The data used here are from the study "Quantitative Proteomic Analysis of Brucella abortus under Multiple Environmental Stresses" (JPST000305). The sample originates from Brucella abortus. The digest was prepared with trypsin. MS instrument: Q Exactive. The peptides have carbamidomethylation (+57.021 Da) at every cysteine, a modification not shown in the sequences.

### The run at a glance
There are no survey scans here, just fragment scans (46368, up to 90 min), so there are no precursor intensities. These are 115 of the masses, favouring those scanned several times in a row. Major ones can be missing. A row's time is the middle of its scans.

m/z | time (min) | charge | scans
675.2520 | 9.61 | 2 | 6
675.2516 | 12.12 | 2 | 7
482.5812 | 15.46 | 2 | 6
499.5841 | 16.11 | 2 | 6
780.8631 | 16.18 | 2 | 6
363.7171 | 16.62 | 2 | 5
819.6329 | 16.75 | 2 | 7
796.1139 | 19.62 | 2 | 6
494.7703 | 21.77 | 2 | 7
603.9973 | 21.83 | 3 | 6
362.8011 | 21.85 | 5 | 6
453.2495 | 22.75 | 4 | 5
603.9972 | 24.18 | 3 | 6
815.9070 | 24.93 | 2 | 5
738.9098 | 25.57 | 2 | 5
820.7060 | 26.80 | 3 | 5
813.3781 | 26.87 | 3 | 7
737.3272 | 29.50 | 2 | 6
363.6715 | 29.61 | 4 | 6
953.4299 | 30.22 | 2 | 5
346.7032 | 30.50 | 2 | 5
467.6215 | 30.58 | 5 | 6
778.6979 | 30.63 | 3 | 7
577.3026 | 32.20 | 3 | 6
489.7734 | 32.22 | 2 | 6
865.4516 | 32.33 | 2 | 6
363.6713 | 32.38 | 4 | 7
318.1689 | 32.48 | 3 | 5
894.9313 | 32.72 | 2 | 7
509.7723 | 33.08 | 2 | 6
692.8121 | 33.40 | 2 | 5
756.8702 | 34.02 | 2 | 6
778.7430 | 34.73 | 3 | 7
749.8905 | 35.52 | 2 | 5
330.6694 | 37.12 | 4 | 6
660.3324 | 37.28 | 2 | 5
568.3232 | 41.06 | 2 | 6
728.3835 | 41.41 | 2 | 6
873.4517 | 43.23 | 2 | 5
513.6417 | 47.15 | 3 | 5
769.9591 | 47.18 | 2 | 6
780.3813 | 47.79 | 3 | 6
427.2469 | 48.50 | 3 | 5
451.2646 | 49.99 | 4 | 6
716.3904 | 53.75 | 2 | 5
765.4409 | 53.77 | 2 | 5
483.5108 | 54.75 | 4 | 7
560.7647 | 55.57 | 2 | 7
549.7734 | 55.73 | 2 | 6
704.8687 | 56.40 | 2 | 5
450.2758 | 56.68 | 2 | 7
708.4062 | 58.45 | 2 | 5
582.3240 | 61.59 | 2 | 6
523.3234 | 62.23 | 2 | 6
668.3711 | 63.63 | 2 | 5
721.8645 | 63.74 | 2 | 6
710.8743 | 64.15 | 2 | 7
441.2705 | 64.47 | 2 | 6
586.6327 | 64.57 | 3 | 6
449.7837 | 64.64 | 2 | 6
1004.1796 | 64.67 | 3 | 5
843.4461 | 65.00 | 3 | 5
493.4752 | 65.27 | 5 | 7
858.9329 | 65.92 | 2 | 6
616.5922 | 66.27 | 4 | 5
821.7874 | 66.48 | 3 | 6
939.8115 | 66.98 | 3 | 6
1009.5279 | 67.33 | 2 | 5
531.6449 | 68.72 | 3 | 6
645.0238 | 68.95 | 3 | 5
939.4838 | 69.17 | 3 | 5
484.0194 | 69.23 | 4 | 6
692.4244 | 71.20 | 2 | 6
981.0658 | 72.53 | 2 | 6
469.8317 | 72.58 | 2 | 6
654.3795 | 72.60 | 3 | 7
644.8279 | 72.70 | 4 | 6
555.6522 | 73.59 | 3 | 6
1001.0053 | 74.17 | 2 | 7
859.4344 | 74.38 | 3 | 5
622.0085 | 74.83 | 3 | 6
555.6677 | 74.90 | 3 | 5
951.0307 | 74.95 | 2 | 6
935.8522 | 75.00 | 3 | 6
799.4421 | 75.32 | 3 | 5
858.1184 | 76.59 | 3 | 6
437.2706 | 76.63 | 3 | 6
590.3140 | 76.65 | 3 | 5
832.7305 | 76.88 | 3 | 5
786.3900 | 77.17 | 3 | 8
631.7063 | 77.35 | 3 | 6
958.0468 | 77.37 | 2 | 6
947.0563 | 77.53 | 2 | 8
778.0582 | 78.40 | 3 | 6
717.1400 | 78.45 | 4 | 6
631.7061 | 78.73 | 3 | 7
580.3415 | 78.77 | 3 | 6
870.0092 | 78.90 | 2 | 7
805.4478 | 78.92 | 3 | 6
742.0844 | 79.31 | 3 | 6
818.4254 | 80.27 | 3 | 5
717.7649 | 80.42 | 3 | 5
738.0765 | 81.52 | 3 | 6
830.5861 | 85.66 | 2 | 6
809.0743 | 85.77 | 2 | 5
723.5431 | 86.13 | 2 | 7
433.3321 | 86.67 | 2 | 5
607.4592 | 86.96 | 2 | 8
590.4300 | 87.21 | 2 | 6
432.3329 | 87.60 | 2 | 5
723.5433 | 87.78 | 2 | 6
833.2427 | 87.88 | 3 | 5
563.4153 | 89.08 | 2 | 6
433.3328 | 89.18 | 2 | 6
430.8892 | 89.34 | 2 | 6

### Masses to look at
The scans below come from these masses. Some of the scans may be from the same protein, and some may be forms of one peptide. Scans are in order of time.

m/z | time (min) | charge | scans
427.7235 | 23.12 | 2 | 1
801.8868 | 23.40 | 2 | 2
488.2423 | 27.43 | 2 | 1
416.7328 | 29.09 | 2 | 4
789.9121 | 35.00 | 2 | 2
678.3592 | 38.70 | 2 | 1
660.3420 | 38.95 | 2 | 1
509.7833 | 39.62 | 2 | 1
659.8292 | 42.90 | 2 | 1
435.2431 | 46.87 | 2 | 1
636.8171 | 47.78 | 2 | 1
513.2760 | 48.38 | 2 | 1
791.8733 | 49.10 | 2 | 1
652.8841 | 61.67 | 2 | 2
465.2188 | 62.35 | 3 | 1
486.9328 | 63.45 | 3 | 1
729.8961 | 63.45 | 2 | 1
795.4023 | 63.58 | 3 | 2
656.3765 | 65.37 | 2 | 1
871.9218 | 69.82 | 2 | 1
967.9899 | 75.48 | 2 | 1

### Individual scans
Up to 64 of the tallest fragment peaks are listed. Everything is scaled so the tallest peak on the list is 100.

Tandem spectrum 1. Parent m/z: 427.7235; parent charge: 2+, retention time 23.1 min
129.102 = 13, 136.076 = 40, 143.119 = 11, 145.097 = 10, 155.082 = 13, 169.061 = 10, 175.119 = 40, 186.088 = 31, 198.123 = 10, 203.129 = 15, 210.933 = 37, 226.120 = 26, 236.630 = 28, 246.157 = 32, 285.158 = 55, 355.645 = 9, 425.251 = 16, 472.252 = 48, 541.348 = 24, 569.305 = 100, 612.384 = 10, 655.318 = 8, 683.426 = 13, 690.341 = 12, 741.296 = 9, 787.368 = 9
First choice: DGLPPEAR, 75%
From: Cyclic beta 1-2 glucan synthetase (BruAb1_0108, Q57FR0), if the peptide is right
Interpreted peaks: 175.12 -> y1 | 246.16 -> y2 | 472.25 -> y4 | 236.63 -> y4²⁺ | 569.31 -> y5 | 285.16 -> y5²⁺

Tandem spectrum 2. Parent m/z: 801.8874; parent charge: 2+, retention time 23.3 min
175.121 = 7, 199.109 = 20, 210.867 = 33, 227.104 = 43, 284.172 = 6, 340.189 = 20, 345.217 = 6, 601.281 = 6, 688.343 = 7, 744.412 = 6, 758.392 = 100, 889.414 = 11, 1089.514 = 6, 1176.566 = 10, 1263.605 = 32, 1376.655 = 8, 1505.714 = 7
First choice: PELSSSLSNSSTEHK, 99%
From: Cyclic beta 1-2 glucan synthetase (BruAb1_0108, Q57FR0)
Interpreted peaks: 284.17 -> y2 | 688.34 -> y6 | 889.41 -> y8 | 1176.57 -> y11 | 1263.61 -> y12 | 1376.66 -> y13 | 1505.71 -> y14 | 227.10 -> b2 | 340.19 -> b3 | 601.28 -> b6 | 1089.51 -> b11 | 199.11 -> a2

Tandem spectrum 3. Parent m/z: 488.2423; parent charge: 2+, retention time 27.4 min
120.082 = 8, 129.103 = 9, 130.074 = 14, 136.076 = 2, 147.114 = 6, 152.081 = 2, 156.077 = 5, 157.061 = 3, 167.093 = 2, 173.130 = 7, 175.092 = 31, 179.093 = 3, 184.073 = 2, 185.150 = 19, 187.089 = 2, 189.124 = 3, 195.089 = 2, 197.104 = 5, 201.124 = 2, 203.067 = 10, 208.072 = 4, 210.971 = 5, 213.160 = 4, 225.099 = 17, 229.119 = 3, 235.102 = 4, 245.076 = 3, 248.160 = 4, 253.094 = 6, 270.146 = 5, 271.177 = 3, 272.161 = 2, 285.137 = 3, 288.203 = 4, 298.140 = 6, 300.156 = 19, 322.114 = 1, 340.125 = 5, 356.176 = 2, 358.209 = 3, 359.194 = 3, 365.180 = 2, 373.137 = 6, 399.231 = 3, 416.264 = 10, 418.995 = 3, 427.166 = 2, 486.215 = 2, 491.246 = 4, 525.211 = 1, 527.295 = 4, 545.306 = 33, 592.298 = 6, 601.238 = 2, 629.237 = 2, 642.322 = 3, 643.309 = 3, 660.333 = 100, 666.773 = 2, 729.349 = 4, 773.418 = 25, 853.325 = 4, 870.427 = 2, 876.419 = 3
First choice: DSIDEQIR, 99%
From: Cyclic beta 1-2 glucan synthetase (BruAb1_0108, Q57FR0)
Interpreted peaks: 288.20 -> y2 | 416.26 -> y3 | 545.31 -> y4 | 660.33 -> y5 | 773.42 -> y6 | 203.07 -> b2 | 271.18 -> y2-NH3 | 527.30 -> y4-H2O | 642.32 -> y5-H2O | 643.31 -> y5-NH3 | 298.14 -> b3-H2O | 173.13 -> SI-CO internal | 201.12 -> SI internal | 229.12 -> ID internal | 245.08 -> DE internal | 373.14 -> DEQ internal

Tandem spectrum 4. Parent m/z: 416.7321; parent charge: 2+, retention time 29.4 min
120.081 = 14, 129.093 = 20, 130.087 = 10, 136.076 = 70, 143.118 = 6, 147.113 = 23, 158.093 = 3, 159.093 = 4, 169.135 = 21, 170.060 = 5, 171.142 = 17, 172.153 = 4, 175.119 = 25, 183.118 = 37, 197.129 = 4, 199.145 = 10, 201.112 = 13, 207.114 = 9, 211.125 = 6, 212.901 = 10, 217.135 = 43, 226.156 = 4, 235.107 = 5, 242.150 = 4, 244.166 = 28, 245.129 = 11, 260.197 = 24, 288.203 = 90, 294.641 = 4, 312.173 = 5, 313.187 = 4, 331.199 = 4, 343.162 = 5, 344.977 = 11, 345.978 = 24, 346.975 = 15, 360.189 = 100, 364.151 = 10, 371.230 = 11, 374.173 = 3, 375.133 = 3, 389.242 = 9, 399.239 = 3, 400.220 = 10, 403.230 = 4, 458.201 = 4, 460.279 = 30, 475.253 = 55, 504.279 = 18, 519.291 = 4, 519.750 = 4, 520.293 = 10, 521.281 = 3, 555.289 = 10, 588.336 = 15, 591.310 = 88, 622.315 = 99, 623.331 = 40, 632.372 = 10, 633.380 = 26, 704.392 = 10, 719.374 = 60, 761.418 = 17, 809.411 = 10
First choice: AGLSTDLR, 98%
From: Cyclic beta 1-2 glucan synthetase (BruAb1_0108, Q57FR0)
Interpreted peaks: 175.12 -> y1 | 288.20 -> y2 | 403.23 -> y3 | 504.28 -> y4 | 591.31 -> y5 | 704.39 -> y6 | 761.42 -> y7 | 242.15 -> b3 | 158.09 -> y1-NH3

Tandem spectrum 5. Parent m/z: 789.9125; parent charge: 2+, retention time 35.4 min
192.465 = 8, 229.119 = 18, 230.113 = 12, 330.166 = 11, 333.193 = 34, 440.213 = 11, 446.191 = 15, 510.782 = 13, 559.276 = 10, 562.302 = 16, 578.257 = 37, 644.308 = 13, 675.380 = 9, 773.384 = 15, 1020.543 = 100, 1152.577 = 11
First choice: TSEQIPPEQPSPIR, 60%
From: Cyclic beta 1-2 glucan synthetase (BruAb1_0108, Q57FR0), if the peptide is right
Interpreted peaks: 1020.54 -> y9 | 510.78 -> y9²⁺ | 446.19 -> b4 | 559.28 -> b5

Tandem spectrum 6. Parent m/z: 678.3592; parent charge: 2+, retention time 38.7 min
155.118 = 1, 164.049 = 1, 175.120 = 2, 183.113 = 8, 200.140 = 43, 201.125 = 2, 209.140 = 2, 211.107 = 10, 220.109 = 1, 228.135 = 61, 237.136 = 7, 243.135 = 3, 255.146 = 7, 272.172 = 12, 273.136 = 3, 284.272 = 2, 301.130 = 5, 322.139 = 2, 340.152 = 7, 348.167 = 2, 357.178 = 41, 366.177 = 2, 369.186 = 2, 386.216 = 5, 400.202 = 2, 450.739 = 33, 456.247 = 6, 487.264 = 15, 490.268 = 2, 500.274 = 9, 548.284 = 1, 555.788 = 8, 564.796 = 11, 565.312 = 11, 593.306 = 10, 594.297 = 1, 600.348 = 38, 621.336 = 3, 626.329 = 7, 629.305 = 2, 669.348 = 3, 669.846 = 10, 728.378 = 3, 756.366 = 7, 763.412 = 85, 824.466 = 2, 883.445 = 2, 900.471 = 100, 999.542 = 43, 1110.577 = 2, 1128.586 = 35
First choice: NLEVHYLTNPR, 99%
From: Cyclic beta 1-2 glucan synthetase (BruAb1_0108, Q57FR0)
Interpreted peaks: 175.12 -> y1 | 272.17 -> y2 | 386.22 -> y3 | 487.26 -> y4 | 600.35 -> y5 | 763.41 -> y6 | 900.47 -> y7 | 450.74 -> y7²⁺ | 999.54 -> y8 | 500.27 -> y8²⁺ | 1128.59 -> y9 | 564.80 -> y9²⁺ | 621.34 -> y10²⁺ | 228.14 -> b2 | 357.18 -> b3 | 456.25 -> b4 | 593.31 -> b5 | 756.37 -> b6 | 255.15 -> y2-NH3 | 369.19 -> y3-NH3 | 883.45 -> y7-NH3 | 1110.58 -> y9-H2O | 555.79 -> y9-H2O²⁺ | 211.11 -> b2-NH3 | 340.15 -> b3-NH3 | 200.14 -> a2 | 565.31 -> a5 | 728.38 -> a6 | 669.35 -> precursor-H2O²⁺ | 669.85 -> precursor-NH3²⁺ | 209.14 -> VH-CO internal | 237.14 -> VH internal | 243.14 -> LE internal | 273.14 -> HY-CO internal | 301.13 -> HY internal | 348.17 -> EVH-H2O internal | 366.18 -> EVH internal | 400.20 -> VHY internal

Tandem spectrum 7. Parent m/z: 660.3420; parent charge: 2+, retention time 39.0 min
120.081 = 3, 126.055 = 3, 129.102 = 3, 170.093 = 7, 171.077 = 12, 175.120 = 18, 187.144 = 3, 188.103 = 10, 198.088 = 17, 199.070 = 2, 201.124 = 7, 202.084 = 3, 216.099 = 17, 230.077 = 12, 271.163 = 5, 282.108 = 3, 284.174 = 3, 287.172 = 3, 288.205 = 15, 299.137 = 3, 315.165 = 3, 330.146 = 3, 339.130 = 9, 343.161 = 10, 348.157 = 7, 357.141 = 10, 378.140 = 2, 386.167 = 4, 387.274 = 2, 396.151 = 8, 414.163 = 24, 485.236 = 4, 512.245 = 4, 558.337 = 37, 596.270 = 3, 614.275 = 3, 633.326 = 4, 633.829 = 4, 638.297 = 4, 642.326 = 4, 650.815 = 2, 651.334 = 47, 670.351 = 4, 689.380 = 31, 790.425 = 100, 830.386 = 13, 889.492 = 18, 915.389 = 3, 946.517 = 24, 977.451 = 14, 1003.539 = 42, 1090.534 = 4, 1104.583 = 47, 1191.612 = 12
First choice: QSTGGVTMGNVIR, 99%
From: Cyclic beta 1-2 glucan synthetase (BruAb1_0108, Q57FR0)
Interpreted peaks: 175.12 -> y1 | 288.21 -> y2 | 387.27 -> y3 | 558.34 -> y5 | 689.38 -> y6 | 790.43 -> y7 | 889.49 -> y8 | 946.52 -> y9 | 1003.54 -> y10 | 1104.58 -> y11 | 1191.61 -> y12 | 216.10 -> b2 | 198.09 -> b2-H2O | 199.07 -> b2-NH3 | 299.14 -> b3-H2O | 357.14 -> b4-NH3 | 414.16 -> b5-NH3 | 512.25 -> b6-H2O | 614.28 -> b7-NH3 | 915.39 -> b10-H2O | 188.10 -> a2 | 651.33 -> precursor-H2O²⁺ | 201.12 -> VT internal | 315.17 -> TGGV internal
Likely co-fragmented peptide: NDLFCSGLEHK, 2+, precursor 660.31. Ions: 230.08 -> b2 | 284.17 -> y2 | 343.16 -> b3 | 670.35 -> y6 | 830.39 -> y7 | 977.45 -> y8 | 1090.53 -> y9

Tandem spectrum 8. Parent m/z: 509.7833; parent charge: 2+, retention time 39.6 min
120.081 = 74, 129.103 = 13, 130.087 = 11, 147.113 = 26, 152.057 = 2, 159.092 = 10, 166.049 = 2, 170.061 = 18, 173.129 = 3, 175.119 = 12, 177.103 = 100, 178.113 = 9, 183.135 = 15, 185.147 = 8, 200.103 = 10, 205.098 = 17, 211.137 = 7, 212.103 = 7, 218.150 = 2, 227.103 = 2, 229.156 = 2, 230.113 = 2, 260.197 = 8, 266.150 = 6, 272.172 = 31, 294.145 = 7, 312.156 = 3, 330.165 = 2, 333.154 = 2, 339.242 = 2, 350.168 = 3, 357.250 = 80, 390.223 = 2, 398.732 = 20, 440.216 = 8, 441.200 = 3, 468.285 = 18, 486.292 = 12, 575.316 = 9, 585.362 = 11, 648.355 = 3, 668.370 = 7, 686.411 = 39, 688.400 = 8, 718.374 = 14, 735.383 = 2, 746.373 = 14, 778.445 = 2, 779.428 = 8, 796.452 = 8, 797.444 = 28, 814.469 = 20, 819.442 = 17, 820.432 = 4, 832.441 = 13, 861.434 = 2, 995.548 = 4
First choice: GFQTVEPLK, 99%
From: Cyclic beta 1-2 glucan synthetase (BruAb1_0108, Q57FR0)
Interpreted peaks: 147.11 -> y1 | 260.20 -> y2 | 357.25 -> y3 | 486.29 -> y4 | 585.36 -> y5 | 686.41 -> y6 | 814.47 -> y7 | 205.10 -> b2 | 333.15 -> b3 | 129.10 -> y1-H2O | 130.09 -> y1-NH3 | 339.24 -> y3-H2O | 468.29 -> y4-H2O | 796.45 -> y7-H2O | 797.44 -> y7-NH3 | 398.73 -> y7-H2O²⁺ | 177.10 -> a2 | 212.10 -> QT-H2O internal | 227.10 -> EP internal | 230.11 -> QT internal | 312.16 -> TVE-H2O internal | 330.17 -> TVE internal | 120.08 -> imm. F

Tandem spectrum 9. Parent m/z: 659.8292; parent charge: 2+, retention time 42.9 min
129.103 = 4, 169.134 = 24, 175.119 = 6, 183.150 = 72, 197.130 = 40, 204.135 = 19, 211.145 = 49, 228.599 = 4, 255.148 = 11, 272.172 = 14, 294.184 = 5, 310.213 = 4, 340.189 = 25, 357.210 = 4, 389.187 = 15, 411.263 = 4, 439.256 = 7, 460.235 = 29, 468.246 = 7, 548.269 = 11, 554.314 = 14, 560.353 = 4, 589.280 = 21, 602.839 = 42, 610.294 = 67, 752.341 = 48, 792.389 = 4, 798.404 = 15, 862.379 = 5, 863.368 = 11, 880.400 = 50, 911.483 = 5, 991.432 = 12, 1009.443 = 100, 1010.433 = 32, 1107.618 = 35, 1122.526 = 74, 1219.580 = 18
First choice: VPLEQYEGMPR, 99%
From: Cyclic beta 1-2 glucan synthetase (BruAb1_0108, Q57FR0)
Interpreted peaks: 175.12 -> y1 | 272.17 -> y2 | 460.24 -> y4 | 589.28 -> y5 | 752.34 -> y6 | 880.40 -> y7 | 1009.44 -> y8 | 1122.53 -> y9 | 1219.58 -> y10 | 610.29 -> y10²⁺ | 197.13 -> b2 | 310.21 -> b3 | 439.26 -> b4 | 255.15 -> y2-NH3 | 863.37 -> y7-NH3 | 991.43 -> y8-H2O | 169.13 -> a2 | 411.26 -> a4 | 183.15 -> PL-CO internal | 211.15 -> PL internal | 340.19 -> PLE internal | 468.25 -> PLEQ internal

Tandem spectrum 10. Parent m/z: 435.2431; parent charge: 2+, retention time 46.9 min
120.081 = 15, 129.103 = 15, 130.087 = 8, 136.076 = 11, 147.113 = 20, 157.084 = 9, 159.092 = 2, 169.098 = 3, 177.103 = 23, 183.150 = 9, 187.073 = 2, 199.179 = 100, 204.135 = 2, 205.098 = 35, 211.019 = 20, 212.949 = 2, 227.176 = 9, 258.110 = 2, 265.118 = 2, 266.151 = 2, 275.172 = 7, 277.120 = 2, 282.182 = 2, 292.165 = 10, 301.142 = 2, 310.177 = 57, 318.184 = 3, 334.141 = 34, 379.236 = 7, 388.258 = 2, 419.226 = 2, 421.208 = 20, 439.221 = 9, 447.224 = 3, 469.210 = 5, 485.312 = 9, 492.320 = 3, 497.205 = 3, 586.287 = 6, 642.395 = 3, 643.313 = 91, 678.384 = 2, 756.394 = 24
First choice: LIGFEYK, 99%
From: Cyclic beta 1-2 glucan synthetase (BruAb1_0108, Q57FR0)
Interpreted peaks: 147.11 -> y1 | 310.18 -> y2 | 439.22 -> y3 | 586.29 -> y4 | 643.31 -> y5 | 756.39 -> y6 | 227.18 -> b2 | 129.10 -> y1-H2O | 130.09 -> y1-NH3 | 292.17 -> y2-H2O | 421.21 -> y3-H2O | 199.18 -> a2 | 177.10 -> GF-CO internal | 205.10 -> GF internal | 277.12 -> FE internal | 318.18 -> IGF internal | 334.14 -> GFE internal | 447.22 -> IGFE internal | 497.21 -> GFEY internal | 120.08 -> imm. F | 136.08 -> imm. Y

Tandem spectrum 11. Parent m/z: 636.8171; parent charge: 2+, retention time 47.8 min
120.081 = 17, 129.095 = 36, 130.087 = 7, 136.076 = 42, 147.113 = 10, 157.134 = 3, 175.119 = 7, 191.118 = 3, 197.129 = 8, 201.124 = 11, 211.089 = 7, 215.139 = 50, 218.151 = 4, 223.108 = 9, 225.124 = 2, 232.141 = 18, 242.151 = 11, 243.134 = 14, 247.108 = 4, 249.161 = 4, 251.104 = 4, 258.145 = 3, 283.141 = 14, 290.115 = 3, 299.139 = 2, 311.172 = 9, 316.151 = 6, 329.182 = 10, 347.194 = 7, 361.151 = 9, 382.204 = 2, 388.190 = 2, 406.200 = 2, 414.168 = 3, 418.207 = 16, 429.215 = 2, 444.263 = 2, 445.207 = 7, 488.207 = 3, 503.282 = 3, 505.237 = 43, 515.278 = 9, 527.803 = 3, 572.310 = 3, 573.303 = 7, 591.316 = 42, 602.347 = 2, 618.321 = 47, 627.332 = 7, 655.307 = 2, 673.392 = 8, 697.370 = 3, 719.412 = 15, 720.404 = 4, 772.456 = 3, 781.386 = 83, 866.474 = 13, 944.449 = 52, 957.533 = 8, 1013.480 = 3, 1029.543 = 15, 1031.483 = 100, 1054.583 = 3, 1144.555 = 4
First choice: GAISYYLSGEGR, 99%
From: Cyclic beta 1-2 glucan synthetase (BruAb1_0108, Q57FR0)
Interpreted peaks: 175.12 -> y1 | 232.14 -> y2 | 418.21 -> y4 | 505.24 -> y5 | 618.32 -> y6 | 781.39 -> y7 | 944.45 -> y8 | 1031.48 -> y9 | 1144.56 -> y10 | 242.15 -> b3 | 329.18 -> b4 | 655.31 -> b6 | 488.21 -> y5-NH3 | 311.17 -> b4-H2O | 201.12 -> IS internal | 223.11 -> SY-CO internal | 251.10 -> SY internal | 258.15 -> LSG internal | 414.17 -> SYY internal | 136.08 -> imm. Y

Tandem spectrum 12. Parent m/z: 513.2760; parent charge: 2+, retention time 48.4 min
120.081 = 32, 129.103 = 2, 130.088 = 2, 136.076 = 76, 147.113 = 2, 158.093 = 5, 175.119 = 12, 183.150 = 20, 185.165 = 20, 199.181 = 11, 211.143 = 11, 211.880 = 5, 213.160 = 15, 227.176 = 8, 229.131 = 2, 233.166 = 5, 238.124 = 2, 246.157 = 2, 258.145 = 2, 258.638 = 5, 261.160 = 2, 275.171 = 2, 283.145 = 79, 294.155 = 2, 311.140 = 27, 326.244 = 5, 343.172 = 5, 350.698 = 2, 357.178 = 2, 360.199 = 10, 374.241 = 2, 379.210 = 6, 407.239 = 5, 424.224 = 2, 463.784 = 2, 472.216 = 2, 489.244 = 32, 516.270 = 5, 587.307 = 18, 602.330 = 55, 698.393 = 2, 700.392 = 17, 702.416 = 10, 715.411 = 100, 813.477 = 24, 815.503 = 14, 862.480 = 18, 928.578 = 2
First choice: YFLIENAR, 99%
From: Cyclic beta 1-2 glucan synthetase (BruAb1_0108, Q57FR0)
Interpreted peaks: 175.12 -> y1 | 246.16 -> y2 | 360.20 -> y3 | 489.24 -> y4 | 602.33 -> y5 | 715.41 -> y6 | 862.48 -> y7 | 311.14 -> b2 | 424.22 -> b3 | 158.09 -> y1-NH3 | 229.13 -> y2-NH3 | 343.17 -> y3-NH3 | 472.22 -> y4-NH3 | 283.15 -> a2 | 199.18 -> LI-CO internal | 227.18 -> LI internal | 233.17 -> FL-CO internal | 261.16 -> FL internal | 357.18 -> IEN internal | 120.08 -> imm. F | 136.08 -> imm. Y

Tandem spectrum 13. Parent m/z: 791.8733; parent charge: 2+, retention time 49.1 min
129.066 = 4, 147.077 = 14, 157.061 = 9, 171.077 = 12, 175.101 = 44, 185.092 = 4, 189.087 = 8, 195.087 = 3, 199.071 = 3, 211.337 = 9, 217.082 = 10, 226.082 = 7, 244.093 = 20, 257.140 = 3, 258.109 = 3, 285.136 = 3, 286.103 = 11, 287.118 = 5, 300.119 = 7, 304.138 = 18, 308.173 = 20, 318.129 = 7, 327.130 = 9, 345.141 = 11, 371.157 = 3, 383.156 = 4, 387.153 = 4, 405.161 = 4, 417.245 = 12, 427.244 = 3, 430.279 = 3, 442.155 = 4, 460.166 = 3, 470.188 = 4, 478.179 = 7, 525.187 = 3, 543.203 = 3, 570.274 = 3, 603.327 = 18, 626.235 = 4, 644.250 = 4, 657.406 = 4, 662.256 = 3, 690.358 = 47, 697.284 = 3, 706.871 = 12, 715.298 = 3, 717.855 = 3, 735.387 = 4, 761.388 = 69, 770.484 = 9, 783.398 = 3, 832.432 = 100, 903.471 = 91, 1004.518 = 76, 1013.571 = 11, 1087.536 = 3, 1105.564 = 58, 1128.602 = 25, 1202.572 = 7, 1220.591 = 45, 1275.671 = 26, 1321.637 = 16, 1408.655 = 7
First choice: SSSTDTTAAASWLER, 99%
From: Cyclic beta 1-2 glucan synthetase (BruAb1_0108, Q57FR0)
Interpreted peaks: 417.25 -> y3 | 603.33 -> y4 | 690.36 -> y5 | 761.39 -> y6 | 832.43 -> y7 | 903.47 -> y8 | 1004.52 -> y9 | 1105.56 -> y10 | 1220.59 -> y11 | 1321.64 -> y12 | 478.18 -> b5 | 1202.57 -> y11-H2O | 157.06 -> b2-H2O | 244.09 -> b3-H2O | 345.14 -> b4-H2O | 460.17 -> b5-H2O | 662.26 -> b7-H2O | 147.08 -> a2 | 171.08 -> ST-H2O internal | 189.09 -> ST internal | 199.07 -> TD-H2O internal | 217.08 -> TD internal | 300.12 -> TDT-H2O internal | 318.13 -> TDT internal | 405.16 -> STDT internal

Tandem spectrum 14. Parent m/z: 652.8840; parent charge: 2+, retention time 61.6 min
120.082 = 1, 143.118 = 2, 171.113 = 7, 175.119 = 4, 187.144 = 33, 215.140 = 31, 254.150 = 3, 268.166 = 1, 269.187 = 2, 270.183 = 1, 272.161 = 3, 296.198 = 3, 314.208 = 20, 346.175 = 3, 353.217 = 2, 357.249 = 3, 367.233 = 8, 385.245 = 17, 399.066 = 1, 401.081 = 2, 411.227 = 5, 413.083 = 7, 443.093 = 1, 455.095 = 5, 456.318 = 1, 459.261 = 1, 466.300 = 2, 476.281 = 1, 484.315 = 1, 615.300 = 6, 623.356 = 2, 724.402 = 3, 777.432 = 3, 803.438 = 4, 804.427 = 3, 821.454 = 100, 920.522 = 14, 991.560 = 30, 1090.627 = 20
First choice: TLVAVPTFITSR, 99%
From: Cyclic beta 1-2 glucan synthetase (BruAb1_0108, Q57FR0)
Interpreted peaks: 175.12 -> y1 | 476.28 -> y4 | 623.36 -> y5 | 724.40 -> y6 | 821.45 -> y7 | 411.23 -> y7²⁺ | 920.52 -> y8 | 991.56 -> y9 | 1090.63 -> y10 | 215.14 -> b2 | 314.21 -> b3 | 385.25 -> b4 | 484.32 -> b5 | 346.18 -> y3-NH3 | 459.26 -> y4-NH3 | 803.44 -> y7-H2O | 804.43 -> y7-NH3 | 296.20 -> b3-H2O | 367.23 -> b4-H2O | 466.30 -> b5-H2O | 187.14 -> a2 | 357.25 -> a4 | 456.32 -> a5 | 143.12 -> VA-CO internal | 171.11 -> VA internal | 268.17 -> AVP internal | 270.18 -> VAV internal | 120.08 -> imm. F

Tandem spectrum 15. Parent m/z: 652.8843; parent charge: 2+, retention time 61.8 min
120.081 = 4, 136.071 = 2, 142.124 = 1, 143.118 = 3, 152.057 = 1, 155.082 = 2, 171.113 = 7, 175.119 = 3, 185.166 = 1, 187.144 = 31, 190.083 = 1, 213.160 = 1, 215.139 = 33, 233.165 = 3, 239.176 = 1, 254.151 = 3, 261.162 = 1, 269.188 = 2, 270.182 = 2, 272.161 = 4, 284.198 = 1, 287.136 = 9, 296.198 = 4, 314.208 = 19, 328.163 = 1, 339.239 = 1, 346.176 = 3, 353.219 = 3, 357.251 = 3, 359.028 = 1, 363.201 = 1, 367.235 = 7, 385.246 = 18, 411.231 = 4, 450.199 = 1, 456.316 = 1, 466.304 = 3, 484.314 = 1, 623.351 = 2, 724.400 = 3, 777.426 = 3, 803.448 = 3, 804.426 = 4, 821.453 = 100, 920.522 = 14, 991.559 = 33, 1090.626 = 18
Same precursor as scan 14 and at about the same time. Shared peaks include scan 14's y1, y5, y6, y7, y7²⁺, y8, y9 and y10.
First choice: TLVAVPTFITSR, 99%
From: Cyclic beta 1-2 glucan synthetase (BruAb1_0108, Q57FR0)
Interpreted peaks: 175.12 -> y1 | 363.20 -> y3 | 623.35 -> y5 | 724.40 -> y6 | 821.45 -> y7 | 411.23 -> y7²⁺ | 920.52 -> y8 | 991.56 -> y9 | 1090.63 -> y10 | 215.14 -> b2 | 314.21 -> b3 | 385.25 -> b4 | 484.31 -> b5 | 346.18 -> y3-NH3 | 803.45 -> y7-H2O | 804.43 -> y7-NH3 | 296.20 -> b3-H2O | 367.24 -> b4-H2O | 466.30 -> b5-H2O | 187.14 -> a2 | 357.25 -> a4 | 456.32 -> a5 | 143.12 -> VA-CO internal | 171.11 -> VA internal | 185.17 -> LV-CO internal | 213.16 -> LV internal | 233.17 -> FI-CO internal | 261.16 -> FI internal | 270.18 -> VAV internal | 284.20 -> LVA internal | 120.08 -> imm. F

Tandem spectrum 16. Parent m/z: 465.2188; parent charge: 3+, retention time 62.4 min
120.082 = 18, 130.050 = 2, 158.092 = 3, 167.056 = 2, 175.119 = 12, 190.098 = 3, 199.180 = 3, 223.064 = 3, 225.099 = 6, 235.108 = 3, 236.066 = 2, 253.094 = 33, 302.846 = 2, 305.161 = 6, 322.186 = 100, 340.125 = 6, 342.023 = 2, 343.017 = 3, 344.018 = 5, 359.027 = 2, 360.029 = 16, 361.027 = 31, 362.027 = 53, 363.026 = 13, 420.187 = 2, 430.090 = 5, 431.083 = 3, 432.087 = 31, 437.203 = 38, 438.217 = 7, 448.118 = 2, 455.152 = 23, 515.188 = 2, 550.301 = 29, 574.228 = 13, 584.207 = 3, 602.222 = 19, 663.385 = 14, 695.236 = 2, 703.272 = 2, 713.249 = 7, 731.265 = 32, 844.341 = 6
First choice: DHSDFELLDFR, 99%
From: Cyclic beta 1-2 glucan synthetase (BruAb1_0108, Q57FR0)
Interpreted peaks: 175.12 -> y1 | 322.19 -> y2 | 550.30 -> y4 | 663.39 -> y5 | 253.09 -> b2 | 340.13 -> b3 | 455.15 -> b4 | 602.22 -> b5 | 731.27 -> b6 | 844.34 -> b7 | 158.09 -> y1-NH3 | 305.16 -> y2-NH3 | 420.19 -> y3-NH3 | 584.21 -> b5-H2O | 713.25 -> b6-H2O | 225.10 -> a2 | 574.23 -> a5 | 703.27 -> a6 | 120.08 -> imm. F

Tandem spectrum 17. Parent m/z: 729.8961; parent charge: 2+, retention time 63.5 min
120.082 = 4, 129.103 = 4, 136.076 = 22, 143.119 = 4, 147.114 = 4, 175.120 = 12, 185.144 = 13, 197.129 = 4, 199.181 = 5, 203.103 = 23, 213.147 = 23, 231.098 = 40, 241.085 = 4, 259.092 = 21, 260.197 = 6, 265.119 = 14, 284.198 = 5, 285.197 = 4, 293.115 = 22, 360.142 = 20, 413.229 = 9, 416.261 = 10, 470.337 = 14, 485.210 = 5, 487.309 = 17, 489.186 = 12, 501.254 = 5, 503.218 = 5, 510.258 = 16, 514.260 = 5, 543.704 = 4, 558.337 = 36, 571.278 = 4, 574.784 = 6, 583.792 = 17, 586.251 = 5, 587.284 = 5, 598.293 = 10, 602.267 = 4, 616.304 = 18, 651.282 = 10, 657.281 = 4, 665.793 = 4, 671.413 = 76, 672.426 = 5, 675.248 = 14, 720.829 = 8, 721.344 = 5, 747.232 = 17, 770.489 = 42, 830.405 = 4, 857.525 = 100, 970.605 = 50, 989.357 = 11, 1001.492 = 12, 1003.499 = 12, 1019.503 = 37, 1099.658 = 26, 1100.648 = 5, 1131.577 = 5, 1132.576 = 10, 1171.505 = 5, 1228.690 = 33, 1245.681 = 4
First choice: TEEELSVLAAAVAR, 99%
From: Cyclic beta 1-2 glucan synthetase (BruAb1_0108, Q57FR0)
Interpreted peaks: 175.12 -> y1 | 416.26 -> y4 | 558.34 -> y6 | 671.41 -> y7 | 770.49 -> y8 | 857.53 -> y9 | 970.61 -> y10 | 1099.66 -> y11 | 1228.69 -> y12 | 231.10 -> b2 | 360.14 -> b3 | 489.19 -> b4 | 602.27 -> b5 | 203.10 -> a2 | 241.09 -> EE-H2O internal | 259.09 -> EE internal | 284.20 -> VLA internal

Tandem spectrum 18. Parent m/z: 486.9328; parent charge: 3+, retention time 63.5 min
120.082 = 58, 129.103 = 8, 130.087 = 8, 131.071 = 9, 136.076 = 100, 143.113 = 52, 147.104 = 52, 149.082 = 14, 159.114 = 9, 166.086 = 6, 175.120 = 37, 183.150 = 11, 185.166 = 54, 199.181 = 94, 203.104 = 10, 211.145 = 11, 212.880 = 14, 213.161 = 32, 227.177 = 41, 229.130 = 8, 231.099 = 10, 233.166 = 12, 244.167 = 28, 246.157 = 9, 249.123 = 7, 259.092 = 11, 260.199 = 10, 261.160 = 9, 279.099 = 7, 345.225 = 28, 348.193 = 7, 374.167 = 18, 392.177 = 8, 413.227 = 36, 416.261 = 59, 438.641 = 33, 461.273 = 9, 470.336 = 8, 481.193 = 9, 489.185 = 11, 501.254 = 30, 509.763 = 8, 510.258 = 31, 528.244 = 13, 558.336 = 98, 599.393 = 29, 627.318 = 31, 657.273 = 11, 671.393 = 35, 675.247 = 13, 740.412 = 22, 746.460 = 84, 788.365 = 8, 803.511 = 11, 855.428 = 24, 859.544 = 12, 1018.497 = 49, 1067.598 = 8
The same neutral mass as scan 17, in a different charge state and at about the same time. Recurring here: scan 17's b2, b4, y1, y4 and y6.
First choice: TEEELSVLAAAVAR, 99%
From: Cyclic beta 1-2 glucan synthetase (BruAb1_0108, Q57FR0)
Interpreted peaks: 175.12 -> y1 | 246.16 -> y2 | 345.23 -> y3 | 416.26 -> y4 | 558.34 -> y6 | 231.10 -> b2 | 489.19 -> b4 | 788.37 -> b7 | 229.13 -> y2-NH3 | 203.10 -> a2
Likely co-fragmented peptide: VLIIYDIVDHTR, 3+, precursor 486.28. Ions: 213.16 -> b2 | 413.23 -> y3 | 627.32 -> y5 | 855.43 -> y7 | 1018.50 -> y8

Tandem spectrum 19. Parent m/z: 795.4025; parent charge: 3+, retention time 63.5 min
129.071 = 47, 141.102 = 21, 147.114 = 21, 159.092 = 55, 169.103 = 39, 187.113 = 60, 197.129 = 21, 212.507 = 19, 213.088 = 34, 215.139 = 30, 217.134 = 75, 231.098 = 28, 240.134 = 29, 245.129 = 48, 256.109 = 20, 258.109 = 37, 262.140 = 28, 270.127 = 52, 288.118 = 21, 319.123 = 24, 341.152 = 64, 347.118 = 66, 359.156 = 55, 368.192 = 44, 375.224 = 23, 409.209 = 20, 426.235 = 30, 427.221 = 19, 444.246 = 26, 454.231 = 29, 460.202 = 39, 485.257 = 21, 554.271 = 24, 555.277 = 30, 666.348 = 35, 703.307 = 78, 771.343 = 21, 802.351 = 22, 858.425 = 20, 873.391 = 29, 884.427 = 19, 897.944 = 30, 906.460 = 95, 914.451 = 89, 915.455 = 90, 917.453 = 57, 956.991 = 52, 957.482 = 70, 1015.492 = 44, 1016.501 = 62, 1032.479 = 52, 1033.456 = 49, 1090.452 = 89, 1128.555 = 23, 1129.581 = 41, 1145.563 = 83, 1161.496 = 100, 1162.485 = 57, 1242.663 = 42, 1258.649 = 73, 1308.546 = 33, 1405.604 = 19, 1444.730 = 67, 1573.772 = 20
First choice: AGETITPAAQWLLDNHYQIDK, 99%
From: Cyclic beta 1-2 glucan synthetase (BruAb1_0108, Q57FR0)
Interpreted peaks: 147.11 -> y1 | 262.14 -> y2 | 375.22 -> y3 | 666.35 -> y5 | 917.45 -> y7 | 1032.48 -> y8 | 1145.56 -> y9 | 1258.65 -> y10 | 1444.73 -> y11 | 906.46 -> y15²⁺ | 956.99 -> y16²⁺ | 258.11 -> b3 | 359.16 -> b4 | 897.94 -> y15-NH3²⁺ | 454.23 -> b5-H2O | 555.28 -> b6-H2O | 240.13 -> PAA internal | 288.12 -> GET internal | 368.19 -> PAAQ internal | 554.27 -> PAAQW internal | 159.09 -> imm. W

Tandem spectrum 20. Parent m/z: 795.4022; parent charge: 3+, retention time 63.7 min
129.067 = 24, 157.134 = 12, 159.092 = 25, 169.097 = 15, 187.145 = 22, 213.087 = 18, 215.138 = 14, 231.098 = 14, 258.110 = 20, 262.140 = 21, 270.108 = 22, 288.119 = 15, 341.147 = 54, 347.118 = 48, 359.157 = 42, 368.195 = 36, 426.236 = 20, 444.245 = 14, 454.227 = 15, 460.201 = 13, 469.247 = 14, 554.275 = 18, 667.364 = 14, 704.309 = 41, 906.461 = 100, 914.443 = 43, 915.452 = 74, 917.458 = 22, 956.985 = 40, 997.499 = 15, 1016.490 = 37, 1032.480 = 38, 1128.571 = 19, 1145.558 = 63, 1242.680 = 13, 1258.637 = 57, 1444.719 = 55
Same precursor as scan 19 and at about the same time. The peaks in common include scan 19's y2, y7, y8, y9, y10, y11, y15²⁺ and y16²⁺.
First choice: AGETITPAAQWLLDNHYQIDK, 99%
From: Cyclic beta 1-2 glucan synthetase (BruAb1_0108, Q57FR0)
Interpreted peaks: 262.14 -> y2 | 917.46 -> y7 | 1032.48 -> y8 | 1145.56 -> y9 | 1258.64 -> y10 | 1444.72 -> y11 | 906.46 -> y15²⁺ | 956.99 -> y16²⁺ | 1128.57 -> y19²⁺ | 129.07 -> b2 | 258.11 -> b3 | 359.16 -> b4 | 341.15 -> b4-H2O | 454.23 -> b5-H2O | 169.10 -> PA internal | 187.15 -> TI-CO internal | 213.09 -> ET-H2O internal | 215.14 -> TI internal | 231.10 -> ET internal | 270.11 -> GET-H2O internal | 288.12 -> GET internal | 368.20 -> PAAQ internal | 554.28 -> PAAQW internal | 159.09 -> imm. W

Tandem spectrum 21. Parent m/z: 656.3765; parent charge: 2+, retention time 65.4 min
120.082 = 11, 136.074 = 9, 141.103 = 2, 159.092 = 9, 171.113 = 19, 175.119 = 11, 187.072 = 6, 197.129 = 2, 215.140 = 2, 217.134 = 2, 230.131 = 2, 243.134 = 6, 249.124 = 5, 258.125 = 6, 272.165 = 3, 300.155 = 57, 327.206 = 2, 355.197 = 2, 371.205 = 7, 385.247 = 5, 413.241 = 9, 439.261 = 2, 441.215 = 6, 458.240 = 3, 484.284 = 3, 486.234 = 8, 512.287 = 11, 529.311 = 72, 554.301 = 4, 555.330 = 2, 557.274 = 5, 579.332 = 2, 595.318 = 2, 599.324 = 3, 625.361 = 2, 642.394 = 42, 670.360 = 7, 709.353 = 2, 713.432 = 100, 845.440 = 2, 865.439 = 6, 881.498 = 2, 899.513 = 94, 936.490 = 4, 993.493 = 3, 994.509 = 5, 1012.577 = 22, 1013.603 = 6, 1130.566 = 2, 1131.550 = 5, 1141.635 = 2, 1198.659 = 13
First choice: IGELWALPSAVR, 99%
From: Cyclic beta 1-2 glucan synthetase (BruAb1_0108, Q57FR0)
Interpreted peaks: 175.12 -> y1 | 529.31 -> y5 | 642.39 -> y6 | 713.43 -> y7 | 899.51 -> y8 | 1141.64 -> y10 | 1198.66 -> y11 | 171.11 -> b2 | 300.16 -> b3 | 413.24 -> b4 | 599.32 -> b5 | 670.36 -> b6 | 512.29 -> y5-NH3 | 881.50 -> y8-H2O | 385.25 -> a4 | 187.07 -> GE internal | 215.14 -> EL-CO internal | 230.13 -> WA-CO internal | 243.13 -> EL internal | 258.13 -> WA internal | 355.20 -> PSAV internal | 486.23 -> GELW internal | 159.09 -> imm. W

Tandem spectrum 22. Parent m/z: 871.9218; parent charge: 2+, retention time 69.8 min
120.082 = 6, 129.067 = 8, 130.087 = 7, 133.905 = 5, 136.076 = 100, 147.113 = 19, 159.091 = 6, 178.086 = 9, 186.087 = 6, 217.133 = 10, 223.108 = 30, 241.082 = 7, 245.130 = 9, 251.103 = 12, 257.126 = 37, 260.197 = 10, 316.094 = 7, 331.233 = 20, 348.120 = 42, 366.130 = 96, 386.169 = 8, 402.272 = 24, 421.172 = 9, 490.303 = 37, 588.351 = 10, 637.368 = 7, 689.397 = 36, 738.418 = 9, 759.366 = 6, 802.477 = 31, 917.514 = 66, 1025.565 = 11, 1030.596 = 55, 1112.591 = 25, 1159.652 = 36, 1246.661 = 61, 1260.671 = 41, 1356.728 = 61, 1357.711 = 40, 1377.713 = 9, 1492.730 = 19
First choice: YSDMSEIDITWAALK, 99%
From: Cyclic beta 1-2 glucan synthetase (BruAb1_0108, Q57FR0)
Interpreted peaks: 147.11 -> y1 | 260.20 -> y2 | 331.23 -> y3 | 402.27 -> y4 | 588.35 -> y5 | 689.40 -> y6 | 802.48 -> y7 | 917.51 -> y8 | 1030.60 -> y9 | 1159.65 -> y10 | 1246.66 -> y11 | 1377.71 -> y12 | 1492.73 -> y13 | 251.10 -> b2 | 366.13 -> b3 | 130.09 -> y1-NH3 | 348.12 -> b3-H2O | 223.11 -> a2 | 136.08 -> imm. Y | 159.09 -> imm. W

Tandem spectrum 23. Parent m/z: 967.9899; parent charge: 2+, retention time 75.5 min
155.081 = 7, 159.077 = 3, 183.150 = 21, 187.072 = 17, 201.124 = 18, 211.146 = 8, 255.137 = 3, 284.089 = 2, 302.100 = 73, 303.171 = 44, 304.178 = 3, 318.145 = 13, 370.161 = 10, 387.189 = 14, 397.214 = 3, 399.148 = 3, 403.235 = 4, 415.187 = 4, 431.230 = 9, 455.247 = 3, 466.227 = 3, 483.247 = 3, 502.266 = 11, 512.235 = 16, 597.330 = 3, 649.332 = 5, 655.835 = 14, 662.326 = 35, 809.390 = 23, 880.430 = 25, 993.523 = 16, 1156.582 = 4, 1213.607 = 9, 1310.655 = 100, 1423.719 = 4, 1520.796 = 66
First choice: GEDIPLPGYLAFPFDQR, 99%
From: Cyclic beta 1-2 glucan synthetase (BruAb1_0108, Q57FR0)
Interpreted peaks: 662.33 -> y5 | 809.39 -> y6 | 880.43 -> y7 | 993.52 -> y8 | 1156.58 -> y9 | 1213.61 -> y10 | 1310.66 -> y11 | 655.84 -> y11²⁺ | 1423.72 -> y12 | 1520.80 -> y13 | 187.07 -> b2 | 302.10 -> b3 | 415.19 -> b4 | 512.24 -> b5 | 284.09 -> b3-H2O | 159.08 -> a2 | 387.19 -> a4 | 155.08 -> PG internal | 183.15 -> IP-CO internal | 211.15 -> IP internal | 318.15 -> PGY internal | 431.23 -> LPGY internal | 502.27 -> PGYLA internal | 649.33 -> PGYLAF internal

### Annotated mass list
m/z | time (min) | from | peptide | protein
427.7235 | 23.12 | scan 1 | DGLPPEAR (uncertain) | Cyclic beta 1-2 glucan synthetase (Q57FR0), if the peptide is right
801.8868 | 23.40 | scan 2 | PELSSSLSNSSTEHK | Cyclic beta 1-2 glucan synthetase (Q57FR0)
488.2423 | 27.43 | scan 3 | DSIDEQIR | Cyclic beta 1-2 glucan synthetase (Q57FR0)
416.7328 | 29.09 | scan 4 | AGLSTDLR | Cyclic beta 1-2 glucan synthetase (Q57FR0)
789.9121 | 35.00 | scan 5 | TSEQIPPEQPSPIR (uncertain) | Cyclic beta 1-2 glucan synthetase (Q57FR0), if the peptide is right
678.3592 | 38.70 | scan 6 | NLEVHYLTNPR | Cyclic beta 1-2 glucan synthetase (Q57FR0)
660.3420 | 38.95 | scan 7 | QSTGGVTMGNVIR | Cyclic beta 1-2 glucan synthetase (Q57FR0)
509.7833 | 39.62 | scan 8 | GFQTVEPLK | Cyclic beta 1-2 glucan synthetase (Q57FR0)
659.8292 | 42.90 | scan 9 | VPLEQYEGMPR | Cyclic beta 1-2 glucan synthetase (Q57FR0)
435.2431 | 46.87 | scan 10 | LIGFEYK | Cyclic beta 1-2 glucan synthetase (Q57FR0)
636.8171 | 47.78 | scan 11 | GAISYYLSGEGR | Cyclic beta 1-2 glucan synthetase (Q57FR0)
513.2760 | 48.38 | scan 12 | YFLIENAR | Cyclic beta 1-2 glucan synthetase (Q57FR0)
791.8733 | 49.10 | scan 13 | SSSTDTTAAASWLER | Cyclic beta 1-2 glucan synthetase (Q57FR0)
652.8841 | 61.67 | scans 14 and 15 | TLVAVPTFITSR | Cyclic beta 1-2 glucan synthetase (Q57FR0)
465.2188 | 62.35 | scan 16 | DHSDFELLDFR | Cyclic beta 1-2 glucan synthetase (Q57FR0)
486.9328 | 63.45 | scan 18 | TEEELSVLAAAVAR | Cyclic beta 1-2 glucan synthetase (Q57FR0)
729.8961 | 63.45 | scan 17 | TEEELSVLAAAVAR | Cyclic beta 1-2 glucan synthetase (Q57FR0)
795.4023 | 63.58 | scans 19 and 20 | AGETITPAAQWLLDNHYQIDK | Cyclic beta 1-2 glucan synthetase (Q57FR0)
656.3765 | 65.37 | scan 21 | IGELWALPSAVR | Cyclic beta 1-2 glucan synthetase (Q57FR0)
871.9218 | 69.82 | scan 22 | YSDMSEIDITWAALK | Cyclic beta 1-2 glucan synthetase (Q57FR0)
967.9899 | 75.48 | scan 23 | GEDIPLPGYLAFPFDQR | Cyclic beta 1-2 glucan synthetase (Q57FR0)

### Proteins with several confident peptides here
- Scans 2, 3, 4, 6, 7, 8, 9, 10, 11, 12, 13, 14, 15, 16, 17, 18, 19, 20, 21, 22 and 23: 18 peptides of Cyclic beta 1-2 glucan synthetase (BruAb1_0108, Q57FR0). These scans cover residues 2-16, 35-65, 86-106, 128-138, 165-193, 251-265, 285-297, 323-333, 348-362, 382-393, 444-451, 483-489 and 498-528 of its 2867 residues. Scans 1 and 5 may belong here too.